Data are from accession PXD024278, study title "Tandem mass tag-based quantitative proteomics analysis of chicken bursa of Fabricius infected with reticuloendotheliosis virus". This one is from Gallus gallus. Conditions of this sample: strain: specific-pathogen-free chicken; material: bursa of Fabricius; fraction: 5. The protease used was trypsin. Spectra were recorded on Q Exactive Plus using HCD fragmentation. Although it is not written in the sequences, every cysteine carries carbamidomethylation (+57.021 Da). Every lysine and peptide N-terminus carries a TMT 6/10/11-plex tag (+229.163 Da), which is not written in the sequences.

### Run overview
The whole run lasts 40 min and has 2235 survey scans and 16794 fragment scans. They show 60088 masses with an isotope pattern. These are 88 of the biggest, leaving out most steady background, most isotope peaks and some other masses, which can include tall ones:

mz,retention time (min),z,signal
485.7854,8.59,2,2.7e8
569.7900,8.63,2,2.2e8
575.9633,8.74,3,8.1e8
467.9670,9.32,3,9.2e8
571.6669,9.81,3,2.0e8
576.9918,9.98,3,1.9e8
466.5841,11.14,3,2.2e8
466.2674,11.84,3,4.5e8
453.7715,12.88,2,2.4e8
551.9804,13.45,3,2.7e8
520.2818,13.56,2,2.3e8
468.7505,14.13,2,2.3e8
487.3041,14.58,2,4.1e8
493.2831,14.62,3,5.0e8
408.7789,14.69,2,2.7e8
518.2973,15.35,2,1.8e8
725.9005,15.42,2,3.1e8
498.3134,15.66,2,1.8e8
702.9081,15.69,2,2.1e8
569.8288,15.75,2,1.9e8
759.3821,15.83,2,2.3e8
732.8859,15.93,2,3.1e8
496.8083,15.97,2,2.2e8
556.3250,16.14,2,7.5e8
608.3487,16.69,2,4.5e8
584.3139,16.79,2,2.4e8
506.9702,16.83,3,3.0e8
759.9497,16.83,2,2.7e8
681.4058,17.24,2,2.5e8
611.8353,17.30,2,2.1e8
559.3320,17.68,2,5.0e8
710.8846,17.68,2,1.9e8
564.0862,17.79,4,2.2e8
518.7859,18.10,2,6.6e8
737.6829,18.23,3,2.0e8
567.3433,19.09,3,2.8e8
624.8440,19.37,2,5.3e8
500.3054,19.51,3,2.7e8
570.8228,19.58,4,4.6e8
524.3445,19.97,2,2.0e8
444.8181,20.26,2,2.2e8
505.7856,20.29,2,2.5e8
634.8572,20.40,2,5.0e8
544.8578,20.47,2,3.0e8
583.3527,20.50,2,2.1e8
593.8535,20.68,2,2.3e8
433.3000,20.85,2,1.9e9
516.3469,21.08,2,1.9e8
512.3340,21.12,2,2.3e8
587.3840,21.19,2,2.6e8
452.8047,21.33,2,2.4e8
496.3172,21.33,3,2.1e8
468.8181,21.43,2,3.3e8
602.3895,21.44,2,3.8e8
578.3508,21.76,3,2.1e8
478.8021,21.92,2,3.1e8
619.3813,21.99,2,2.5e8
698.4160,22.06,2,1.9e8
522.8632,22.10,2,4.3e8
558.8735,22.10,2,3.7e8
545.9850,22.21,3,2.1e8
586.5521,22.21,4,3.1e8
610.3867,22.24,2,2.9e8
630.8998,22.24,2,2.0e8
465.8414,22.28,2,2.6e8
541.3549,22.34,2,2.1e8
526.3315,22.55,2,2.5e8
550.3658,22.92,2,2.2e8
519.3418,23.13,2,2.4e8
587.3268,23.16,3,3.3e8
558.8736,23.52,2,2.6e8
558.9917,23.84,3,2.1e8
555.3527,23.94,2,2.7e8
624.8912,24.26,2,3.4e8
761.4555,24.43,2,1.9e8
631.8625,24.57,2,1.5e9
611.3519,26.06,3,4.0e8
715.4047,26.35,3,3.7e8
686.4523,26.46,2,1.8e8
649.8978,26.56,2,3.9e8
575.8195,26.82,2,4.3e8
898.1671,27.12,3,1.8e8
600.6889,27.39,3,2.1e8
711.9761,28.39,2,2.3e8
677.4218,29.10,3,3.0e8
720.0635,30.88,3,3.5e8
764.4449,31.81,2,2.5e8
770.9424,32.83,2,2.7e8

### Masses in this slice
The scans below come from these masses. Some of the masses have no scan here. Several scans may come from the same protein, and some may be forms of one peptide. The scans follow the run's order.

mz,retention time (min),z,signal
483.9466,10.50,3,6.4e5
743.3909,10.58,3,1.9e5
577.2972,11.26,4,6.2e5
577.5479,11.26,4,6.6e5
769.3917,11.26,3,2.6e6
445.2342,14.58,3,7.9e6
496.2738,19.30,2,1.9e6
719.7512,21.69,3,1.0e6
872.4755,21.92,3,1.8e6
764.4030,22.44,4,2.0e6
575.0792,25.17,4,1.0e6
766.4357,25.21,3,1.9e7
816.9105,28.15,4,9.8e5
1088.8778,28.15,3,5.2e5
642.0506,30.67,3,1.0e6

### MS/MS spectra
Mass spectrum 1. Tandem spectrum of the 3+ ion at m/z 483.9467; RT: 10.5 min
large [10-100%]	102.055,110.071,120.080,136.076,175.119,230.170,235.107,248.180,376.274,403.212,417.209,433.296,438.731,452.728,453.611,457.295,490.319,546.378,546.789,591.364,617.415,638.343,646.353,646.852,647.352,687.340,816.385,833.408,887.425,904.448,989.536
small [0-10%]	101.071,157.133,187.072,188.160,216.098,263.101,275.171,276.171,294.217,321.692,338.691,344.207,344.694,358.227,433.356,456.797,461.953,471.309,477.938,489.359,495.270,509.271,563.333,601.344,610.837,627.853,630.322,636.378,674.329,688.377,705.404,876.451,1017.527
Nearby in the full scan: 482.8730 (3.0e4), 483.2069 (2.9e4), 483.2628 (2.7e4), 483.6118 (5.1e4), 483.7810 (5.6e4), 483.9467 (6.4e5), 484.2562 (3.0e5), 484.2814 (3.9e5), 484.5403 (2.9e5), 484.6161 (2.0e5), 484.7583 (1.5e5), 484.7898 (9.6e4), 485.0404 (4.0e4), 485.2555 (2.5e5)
Rank 1: RTCGEAIGK (confidence 0.99)
Peak assignments: 102.055 [imm. E], 187.072 [internal GE], 230.170 [tag ion], 376.274 [y_1], 417.209 [b_5²⁺], 433.296 [y_2], 452.728 [b_6²⁺], 477.938 [precursor-H2O³⁺], 509.271 [b_7²⁺], 546.378 [y_3], 617.415 [y_4], 630.322 [b_3-NH3], 647.352 [b_3], 687.340 [b_4-NH3], 816.385 [b_5-NH3], 833.408 [b_5], 876.451 [a_6], 887.425 [b_6-NH3], 904.448 [b_6], 989.536 [a_7], 1017.527 [b_7]

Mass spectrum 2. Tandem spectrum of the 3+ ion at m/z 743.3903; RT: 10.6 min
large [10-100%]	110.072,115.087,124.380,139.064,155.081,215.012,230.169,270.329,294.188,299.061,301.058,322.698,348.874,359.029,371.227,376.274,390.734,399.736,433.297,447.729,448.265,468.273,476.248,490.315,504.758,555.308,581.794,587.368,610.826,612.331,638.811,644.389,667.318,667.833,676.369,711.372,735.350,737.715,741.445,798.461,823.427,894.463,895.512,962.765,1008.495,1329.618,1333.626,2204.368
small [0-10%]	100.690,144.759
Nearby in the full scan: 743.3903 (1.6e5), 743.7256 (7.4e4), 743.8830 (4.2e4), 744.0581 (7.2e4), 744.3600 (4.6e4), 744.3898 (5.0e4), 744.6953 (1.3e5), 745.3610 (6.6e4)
Rank 1: THSGPGGAGGPGGGGPGPGPGGK (confidence 0.99)
Peak assignments: 110.072 [imm. H], 155.081 [internal GP], 230.169 [tag ion], 294.188 [y_4²⁺], 322.698 [y_5²⁺], 371.227 [y_6²⁺], 376.274 [y_1], 399.736 [y_7²⁺], 433.297 [y_2], 447.729 [b_8²⁺], 448.265 [y_8²⁺], 468.273 [b_2], 476.248 [b_9²⁺], 490.315 [y_3], 504.758 [b_10²⁺], 555.308 [b_3], 581.794 [b_12²⁺], 587.368 [y_4], 610.826 [y_13²⁺], 612.331 [b_4], 638.811 [b_14²⁺], 644.389 [y_5], 667.318 [b_15²⁺], 735.350 [b_17-H2O²⁺], 737.715 [precursor-NH3³⁺], 741.445 [y_6], 798.461 [y_7], 823.427 [b_7], 894.463 [b_8], 895.512 [y_8], 1008.495 [b_10], 1333.626 [b_15]

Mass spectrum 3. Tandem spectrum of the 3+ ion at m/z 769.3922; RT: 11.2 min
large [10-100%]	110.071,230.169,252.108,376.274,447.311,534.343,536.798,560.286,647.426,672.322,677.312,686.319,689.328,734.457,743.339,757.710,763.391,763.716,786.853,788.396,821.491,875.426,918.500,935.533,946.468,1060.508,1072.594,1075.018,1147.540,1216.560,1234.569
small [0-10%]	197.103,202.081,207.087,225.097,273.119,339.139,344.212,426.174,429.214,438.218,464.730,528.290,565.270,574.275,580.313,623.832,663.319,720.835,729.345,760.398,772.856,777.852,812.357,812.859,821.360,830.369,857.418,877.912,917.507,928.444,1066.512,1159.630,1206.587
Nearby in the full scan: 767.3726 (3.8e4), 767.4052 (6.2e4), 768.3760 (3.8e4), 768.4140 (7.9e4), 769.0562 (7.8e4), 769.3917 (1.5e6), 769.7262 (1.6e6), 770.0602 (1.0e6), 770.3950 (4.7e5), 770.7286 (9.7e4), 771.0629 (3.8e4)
Rank 1: NSEEVSANSSHNSSLSAK (confidence 0.99)
Peak assignments: 110.071 [imm. H], 197.103 [internal SH-CO], 202.081 [internal NS], 207.087 [internal SH-H2O], 225.097 [internal SH], 230.169 [tag ion], 252.108 [internal HN], 273.119 [internal SAN], 339.139 [internal SHN], 344.212 [b_1], 376.274 [y_1], 426.174 [internal NSSH], 447.311 [y_2], 528.290 [y_8-NH3²⁺], 534.343 [y_3], 536.798 [y_8²⁺], 560.286 [b_3], 580.313 [y_9²⁺], 623.832 [y_10²⁺], 647.426 [y_4], 677.312 [b_11-H2O²⁺], 686.319 [b_11²⁺], 689.328 [b_4], 734.457 [y_5], 743.339 [b_12²⁺], 760.398 [a_5], 763.391 [precursor-H2O³⁺], 763.716 [precursor-NH3³⁺], 777.852 [b_13-H2O²⁺], 786.853 [b_13²⁺], 788.396 [b_5], 821.360 [b_14-H2O²⁺], 821.491 [y_6], 830.369 [b_14²⁺], 857.418 [b_6-H2O], 875.426 [b_6], 877.912 [b_15-H2O²⁺], 918.500 [y_7-NH3], 935.533 [y_7], 946.468 [b_7], 1060.508 [b_8], 1072.594 [y_8], 1147.540 [b_9], 1159.630 [y_9], 1216.560 [b_10-H2O], 1234.569 [b_10]

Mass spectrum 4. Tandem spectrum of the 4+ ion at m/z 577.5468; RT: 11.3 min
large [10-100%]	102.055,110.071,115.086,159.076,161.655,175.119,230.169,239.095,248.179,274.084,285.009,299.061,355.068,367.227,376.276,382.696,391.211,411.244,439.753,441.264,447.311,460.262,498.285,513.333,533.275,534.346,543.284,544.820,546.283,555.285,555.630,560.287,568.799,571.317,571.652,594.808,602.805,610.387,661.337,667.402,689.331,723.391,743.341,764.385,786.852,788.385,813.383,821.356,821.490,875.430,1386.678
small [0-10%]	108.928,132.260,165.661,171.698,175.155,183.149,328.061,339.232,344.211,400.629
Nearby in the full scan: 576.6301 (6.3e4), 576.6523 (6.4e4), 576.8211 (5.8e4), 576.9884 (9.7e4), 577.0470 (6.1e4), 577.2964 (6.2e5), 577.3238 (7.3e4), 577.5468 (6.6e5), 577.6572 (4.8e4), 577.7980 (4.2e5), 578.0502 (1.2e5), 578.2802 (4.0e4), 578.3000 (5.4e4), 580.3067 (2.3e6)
Rank 1: NSEEVSANSSHNSSLSAK at M+1 (confidence 0.99)
Peak assignments: 102.055 [imm. E], 110.071 [imm. H], 230.169 [tag ion], 344.211 [b_1], 376.276 [y_1], 411.244 [y_6²⁺], 447.311 [y_2], 534.346 [y_3], 560.287 [b_3], 571.317 [y_9-H2O²⁺], 661.337 [a_4], 689.331 [b_4], 743.341 [b_12²⁺], 786.852 [b_13²⁺], 788.385 [b_5], 821.356 [b_14-H2O²⁺], 821.490 [y_6], 875.430 [b_6]

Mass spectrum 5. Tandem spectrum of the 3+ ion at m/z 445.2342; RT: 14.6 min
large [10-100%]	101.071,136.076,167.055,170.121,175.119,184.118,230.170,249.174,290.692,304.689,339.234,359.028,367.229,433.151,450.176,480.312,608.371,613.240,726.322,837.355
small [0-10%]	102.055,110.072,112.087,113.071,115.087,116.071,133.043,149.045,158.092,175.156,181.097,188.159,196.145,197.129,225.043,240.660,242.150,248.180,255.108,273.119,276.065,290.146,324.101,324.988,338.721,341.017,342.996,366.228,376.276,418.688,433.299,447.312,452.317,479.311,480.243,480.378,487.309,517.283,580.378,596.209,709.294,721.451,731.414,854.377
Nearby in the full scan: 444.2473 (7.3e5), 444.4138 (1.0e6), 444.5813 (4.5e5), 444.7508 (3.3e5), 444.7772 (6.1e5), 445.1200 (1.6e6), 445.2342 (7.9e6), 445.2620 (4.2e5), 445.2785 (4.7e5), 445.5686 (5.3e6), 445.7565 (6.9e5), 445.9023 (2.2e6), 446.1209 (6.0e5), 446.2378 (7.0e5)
Rank 1: HLQLYCDR (confidence 0.99)
Peak assignments: 101.071 [imm. Q], 110.072 [imm. H], 112.087 [imm. R-NH3], 133.043 [imm. C(cam)], 136.076 [imm. Y], 158.092 [y_1-NH3], 175.119 [y_1], 184.118 [b_1²⁺], 230.170 [tag ion], 240.660 [b_2²⁺], 242.150 [internal LQ], 273.119 [y_2-NH3], 276.065 [internal CD], 290.146 [y_2], 304.689 [b_3²⁺], 324.101 [internal YC], 339.234 [a_1], 367.229 [b_1], 418.688 [y_6-H2O²⁺], 433.151 [y_3-NH3], 450.176 [y_3], 452.317 [a_2], 480.312 [b_2], 580.378 [a_3], 596.209 [y_4-NH3], 608.371 [b_3], 613.240 [y_4], 709.294 [y_5-NH3], 721.451 [b_4], 726.322 [y_5], 837.355 [y_6-NH3], 854.377 [y_6]

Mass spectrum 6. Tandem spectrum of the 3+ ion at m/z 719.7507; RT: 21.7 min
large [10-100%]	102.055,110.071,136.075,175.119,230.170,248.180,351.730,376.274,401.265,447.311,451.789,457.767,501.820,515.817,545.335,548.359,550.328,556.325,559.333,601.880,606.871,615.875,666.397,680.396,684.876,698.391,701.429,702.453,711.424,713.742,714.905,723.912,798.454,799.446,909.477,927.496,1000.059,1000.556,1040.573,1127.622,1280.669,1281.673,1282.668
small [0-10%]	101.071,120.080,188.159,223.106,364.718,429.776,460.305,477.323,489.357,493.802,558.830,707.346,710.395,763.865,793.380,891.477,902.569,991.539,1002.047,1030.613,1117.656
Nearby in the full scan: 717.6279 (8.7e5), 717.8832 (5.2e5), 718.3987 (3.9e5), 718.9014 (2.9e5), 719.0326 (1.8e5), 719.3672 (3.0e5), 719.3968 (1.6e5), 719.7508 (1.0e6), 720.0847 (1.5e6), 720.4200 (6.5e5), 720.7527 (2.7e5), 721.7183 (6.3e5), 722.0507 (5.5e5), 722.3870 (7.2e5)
Rank 1: KDVTQSLESYTAK (confidence 0.99)
Peak assignments: 101.071 [imm. Q], 102.055 [imm. E], 136.075 [imm. Y], 230.170 [tag ion], 351.730 [b_2²⁺], 376.274 [y_1], 401.265 [b_3²⁺], 447.311 [y_2], 451.789 [b_4²⁺], 515.817 [b_5²⁺], 548.359 [y_3], 550.328 [b_6-H2O²⁺], 559.333 [b_6²⁺], 606.871 [b_7-H2O²⁺], 615.875 [b_7²⁺], 680.396 [b_8²⁺], 702.453 [b_2], 711.424 [y_4], 713.742 [precursor-H2O³⁺], 714.905 [b_9-H2O²⁺], 723.912 [b_9²⁺], 798.454 [y_5], 891.477 [b_12²⁺], 902.569 [b_4], 909.477 [y_6-H2O], 927.496 [y_6], 1040.573 [y_7], 1117.656 [b_6]

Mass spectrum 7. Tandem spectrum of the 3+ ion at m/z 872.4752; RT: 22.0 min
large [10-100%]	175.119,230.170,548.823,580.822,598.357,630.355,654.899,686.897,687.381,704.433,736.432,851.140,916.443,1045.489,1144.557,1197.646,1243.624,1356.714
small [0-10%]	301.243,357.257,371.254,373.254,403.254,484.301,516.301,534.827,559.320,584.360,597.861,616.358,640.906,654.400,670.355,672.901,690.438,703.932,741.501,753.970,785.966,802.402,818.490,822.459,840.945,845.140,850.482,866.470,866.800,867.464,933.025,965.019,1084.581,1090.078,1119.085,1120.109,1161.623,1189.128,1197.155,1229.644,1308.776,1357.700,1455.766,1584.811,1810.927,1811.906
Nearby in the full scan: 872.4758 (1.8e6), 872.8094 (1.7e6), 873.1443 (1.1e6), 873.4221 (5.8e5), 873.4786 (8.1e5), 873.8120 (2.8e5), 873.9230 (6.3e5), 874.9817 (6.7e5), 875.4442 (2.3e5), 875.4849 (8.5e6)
Rank 1: M(+15.99)AKPEEVLVVENDQGEVVR (confidence 0.99)
Peak assignments: 175.119 [y_1], 230.170 [tag ion], 373.254 [y_3], 403.254 [b_3²⁺], 516.301 [b_5²⁺], 559.320 [y_5], 580.822 [b_6²⁺], 584.360 [internal KPE], 630.355 [b_7²⁺], 670.355 [y_6-NH3], 686.897 [b_8²⁺], 687.381 [y_6], 736.432 [b_9²⁺], 741.501 [b_3-CH4SO], 785.966 [b_10²⁺], 802.402 [y_7], 850.482 [b_11²⁺], 851.140 [precursor-CH4SO³⁺], 866.470 [precursor-H2O³⁺], 866.800 [precursor-NH3³⁺], 916.443 [y_8], 965.019 [b_13²⁺], 1045.489 [y_9], 1084.581 [y_17²⁺], 1120.109 [y_18²⁺], 1144.557 [y_10], 1243.624 [y_11], 1356.714 [y_12], 1455.766 [y_13], 1584.811 [y_14], 1810.927 [y_16]

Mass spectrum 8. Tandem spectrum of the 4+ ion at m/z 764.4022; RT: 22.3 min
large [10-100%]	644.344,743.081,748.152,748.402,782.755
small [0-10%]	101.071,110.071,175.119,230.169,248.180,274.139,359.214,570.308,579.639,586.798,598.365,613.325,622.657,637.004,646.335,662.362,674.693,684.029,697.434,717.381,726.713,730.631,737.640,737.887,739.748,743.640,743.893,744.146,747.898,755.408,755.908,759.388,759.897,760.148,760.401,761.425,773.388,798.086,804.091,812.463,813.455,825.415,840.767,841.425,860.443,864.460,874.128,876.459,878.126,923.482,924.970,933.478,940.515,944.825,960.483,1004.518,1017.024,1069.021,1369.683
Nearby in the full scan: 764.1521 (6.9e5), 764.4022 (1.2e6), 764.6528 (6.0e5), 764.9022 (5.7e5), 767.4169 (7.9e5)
Rank 1: EVADEVTRPRPAGEEALQDVQVM(+15.99)LR at M+1 (confidence 0.99)
Peak assignments: 101.071 [imm. Q], 175.119 [y_1], 230.169 [tag ion], 359.214 [b_1], 579.639 [b_14³⁺], 598.365 [y_5-CH4SO], 622.657 [b_15³⁺], 644.344 [b_4], 646.335 [b_16³⁺], 662.362 [y_5], 684.029 [b_17³⁺], 697.434 [y_6-CH4SO], 726.713 [b_18³⁺], 748.152 [precursor-CH4SO⁴⁺], 748.402 [precursor-CH4SO⁴⁺ isotope], 759.897 [precursor-NH3⁴⁺], 760.148 [precursor-NH3⁴⁺ isotope], 760.401 [precursor-NH3⁴⁺ 2nd isotope], 761.425 [y_6], 773.388 [b_5], 798.086 [b_20³⁺], 804.091 [y_21³⁺], 812.463 [y_7-CH4SO], 840.767 [b_21³⁺], 860.443 [b_14-NH3²⁺], 876.459 [y_7], 924.970 [b_15-NH3²⁺], 933.478 [b_15²⁺], 940.515 [y_8-CH4SO], 960.483 [b_24³⁺], 1004.518 [y_8], 1017.024 [b_17-NH3²⁺]

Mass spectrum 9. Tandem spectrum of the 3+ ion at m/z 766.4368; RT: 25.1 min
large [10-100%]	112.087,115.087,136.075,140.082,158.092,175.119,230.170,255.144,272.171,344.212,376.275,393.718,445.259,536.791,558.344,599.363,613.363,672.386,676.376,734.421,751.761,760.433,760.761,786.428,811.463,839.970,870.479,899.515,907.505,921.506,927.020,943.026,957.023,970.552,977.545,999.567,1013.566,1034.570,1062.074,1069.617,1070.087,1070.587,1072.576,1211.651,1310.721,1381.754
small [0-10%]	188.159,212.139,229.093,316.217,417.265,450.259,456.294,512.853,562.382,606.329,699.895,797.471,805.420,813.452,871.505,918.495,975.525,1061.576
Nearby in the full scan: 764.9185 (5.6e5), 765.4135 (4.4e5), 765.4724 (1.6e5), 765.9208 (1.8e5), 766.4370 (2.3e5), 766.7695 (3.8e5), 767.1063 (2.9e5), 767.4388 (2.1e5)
Rank 1: NTINNIAVRPGLEGYALPR (confidence 0.99)
Peak assignments: 112.087 [imm. R-NH3], 136.075 [imm. Y], 158.092 [y_1-NH3], 175.119 [y_1], 229.093 [internal NN], 230.170 [tag ion], 255.144 [y_2-NH3], 272.171 [y_2], 316.217 [a_1], 344.212 [b_1], 417.265 [a_2], 445.259 [b_2], 456.294 [y_4], 536.791 [y_10²⁺], 558.344 [b_3], 606.329 [y_11-NH3²⁺], 613.363 [b_9²⁺], 672.386 [b_4], 676.376 [y_6], 699.895 [y_13²⁺], 760.433 [precursor-H2O³⁺], 760.761 [precursor-NH3³⁺], 786.428 [b_5], 805.420 [y_7], 811.463 [b_13²⁺], 813.452 [y_15²⁺], 839.970 [b_14²⁺], 870.479 [y_16²⁺], 899.515 [b_6], 918.495 [y_8], 921.506 [b_15²⁺], 927.020 [y_17²⁺], 957.023 [b_16²⁺], 970.552 [b_7], 975.525 [y_9], 977.545 [y_18²⁺], 1013.566 [b_17²⁺], 1069.617 [b_8], 1072.576 [y_10], 1211.651 [y_11-NH3], 1310.721 [y_12-NH3], 1381.754 [y_13-NH3]

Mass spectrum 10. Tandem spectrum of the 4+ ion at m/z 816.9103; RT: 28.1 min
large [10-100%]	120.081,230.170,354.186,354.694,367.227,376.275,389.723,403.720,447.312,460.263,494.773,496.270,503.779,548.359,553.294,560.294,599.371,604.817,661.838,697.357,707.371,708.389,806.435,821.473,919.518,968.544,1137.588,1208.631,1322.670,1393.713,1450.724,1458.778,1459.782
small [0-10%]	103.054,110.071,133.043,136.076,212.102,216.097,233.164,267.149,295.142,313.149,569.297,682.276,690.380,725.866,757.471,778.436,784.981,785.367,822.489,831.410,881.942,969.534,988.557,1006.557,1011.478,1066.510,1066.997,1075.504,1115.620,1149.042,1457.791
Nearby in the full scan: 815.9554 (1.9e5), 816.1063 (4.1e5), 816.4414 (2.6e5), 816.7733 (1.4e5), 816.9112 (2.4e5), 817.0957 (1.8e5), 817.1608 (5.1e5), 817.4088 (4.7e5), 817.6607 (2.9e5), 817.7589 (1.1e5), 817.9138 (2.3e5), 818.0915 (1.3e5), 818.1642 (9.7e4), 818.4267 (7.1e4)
Rank 1: HEGPGVLSMANAGPNTN(+0.98)GSQFFICTAK (confidence 0.95)
Peak assignments: 110.071 [imm. H], 120.081 [imm. F], 133.043 [imm. C(cam)], 212.102 [internal PN], 216.097 [internal NT], 230.170 [tag ion], 267.149 [internal FF-CO], 295.142 [internal FF], 313.149 [internal PNT], 354.186 [b_5²⁺], 354.694 [y_4²⁺], 367.227 [b_1], 376.275 [y_1], 403.720 [b_6²⁺], 447.312 [y_2], 460.263 [b_7²⁺], 494.773 [b_8-H2O²⁺], 496.270 [b_2], 503.779 [b_8²⁺], 548.359 [y_3], 553.294 [b_3], 560.294 [b_9-H2O²⁺], 569.297 [b_9²⁺], 604.817 [b_10²⁺], 661.838 [b_11²⁺], 690.380 [y_4-H2O], 697.357 [b_12²⁺], 707.371 [b_5], 708.389 [y_4], 725.866 [b_13²⁺], 778.436 [a_6], 806.435 [b_6], 821.473 [y_5], 831.410 [b_15²⁺], 881.942 [b_16²⁺], 919.518 [b_7], 968.544 [y_6], 1006.557 [b_8], 1011.478 [b_19²⁺], 1066.510 [b_20-H2O²⁺], 1066.997 [b_20-NH3²⁺], 1075.504 [b_20²⁺], 1137.588 [b_9], 1149.042 [b_21²⁺], 1208.631 [b_10], 1322.670 [b_11], 1393.713 [b_12], 1450.724 [b_13]

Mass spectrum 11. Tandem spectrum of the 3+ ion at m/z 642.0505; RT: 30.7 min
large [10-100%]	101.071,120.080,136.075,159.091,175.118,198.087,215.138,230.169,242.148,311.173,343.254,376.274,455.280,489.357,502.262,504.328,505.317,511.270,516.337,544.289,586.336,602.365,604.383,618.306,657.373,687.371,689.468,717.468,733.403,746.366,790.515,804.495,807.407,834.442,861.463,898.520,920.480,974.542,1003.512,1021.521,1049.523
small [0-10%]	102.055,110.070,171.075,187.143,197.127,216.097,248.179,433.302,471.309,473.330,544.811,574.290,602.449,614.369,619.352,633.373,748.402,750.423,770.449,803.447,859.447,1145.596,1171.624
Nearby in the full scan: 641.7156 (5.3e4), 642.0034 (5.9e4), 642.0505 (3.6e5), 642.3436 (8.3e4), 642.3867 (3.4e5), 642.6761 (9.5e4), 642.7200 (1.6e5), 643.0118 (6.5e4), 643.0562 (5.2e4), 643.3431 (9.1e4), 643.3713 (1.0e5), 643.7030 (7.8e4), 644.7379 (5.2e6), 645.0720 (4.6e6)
Rank 1: TTSSSGGLTITSLLK (confidence 0.99)
Peak assignments: 230.169 [tag ion], 376.274 [y_1], 489.357 [y_2], 602.449 [y_3], 689.468 [y_4], 790.515 [y_5], 807.407 [b_7], 920.480 [b_8], 1003.512 [b_9-H2O], 1021.521 [b_9]

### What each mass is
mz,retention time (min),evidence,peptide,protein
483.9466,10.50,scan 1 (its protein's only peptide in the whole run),RTCGEAIGK,Zinc finger protein 281 (A0A8V0YGZ0) (rests on one peptide)
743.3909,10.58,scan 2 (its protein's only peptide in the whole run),THSGPGGAGGPGGGGPGPGPGGK,SP8 (rests on one peptide)
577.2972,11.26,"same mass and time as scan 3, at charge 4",NSEEVSANSSHNSSLSAK,LIG3
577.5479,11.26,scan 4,NSEEVSANSSHNSSLSAK at M+1,LIG3
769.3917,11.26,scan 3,NSEEVSANSSHNSSLSAK,LIG3
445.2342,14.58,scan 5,HLQLYCDR,MCM5
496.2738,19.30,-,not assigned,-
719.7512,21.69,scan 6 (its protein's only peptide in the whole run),KDVTQSLESYTAK,TRAPPC9 (rests on one peptide)
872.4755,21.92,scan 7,M(+15.99)AKPEEVLVVENDQGEVVR,XPO1
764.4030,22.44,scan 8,EVADEVTRPRPAGEEALQDVQVM(+15.99)LR at M+1,MCM5
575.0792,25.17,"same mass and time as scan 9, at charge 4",NTINNIAVRPGLEGYALPR,MCM5
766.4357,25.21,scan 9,NTINNIAVRPGLEGYALPR,MCM5
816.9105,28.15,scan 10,HEGPGVLSMANAGPNTN(+0.98)GSQFFICTAK,Peptidyl-prolyl cis-trans isomerase (Q5ZMJ0)
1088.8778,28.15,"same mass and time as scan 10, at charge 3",HEGPGVLSMANAGPNTN(+0.98)GSQFFICTAK,Peptidyl-prolyl cis-trans isomerase (Q5ZMJ0)
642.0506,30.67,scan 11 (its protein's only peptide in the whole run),TTSSSGGLTITSLLK,VPS53 (rests on one peptide)

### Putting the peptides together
- Scans 5, 8 and 9: 3 peptides of DNA replication licensing factor MCM5 (MCM5, Q5ZKL0). These scans cover residues 105-129, 177-195 and 244-251 of its 734 residues.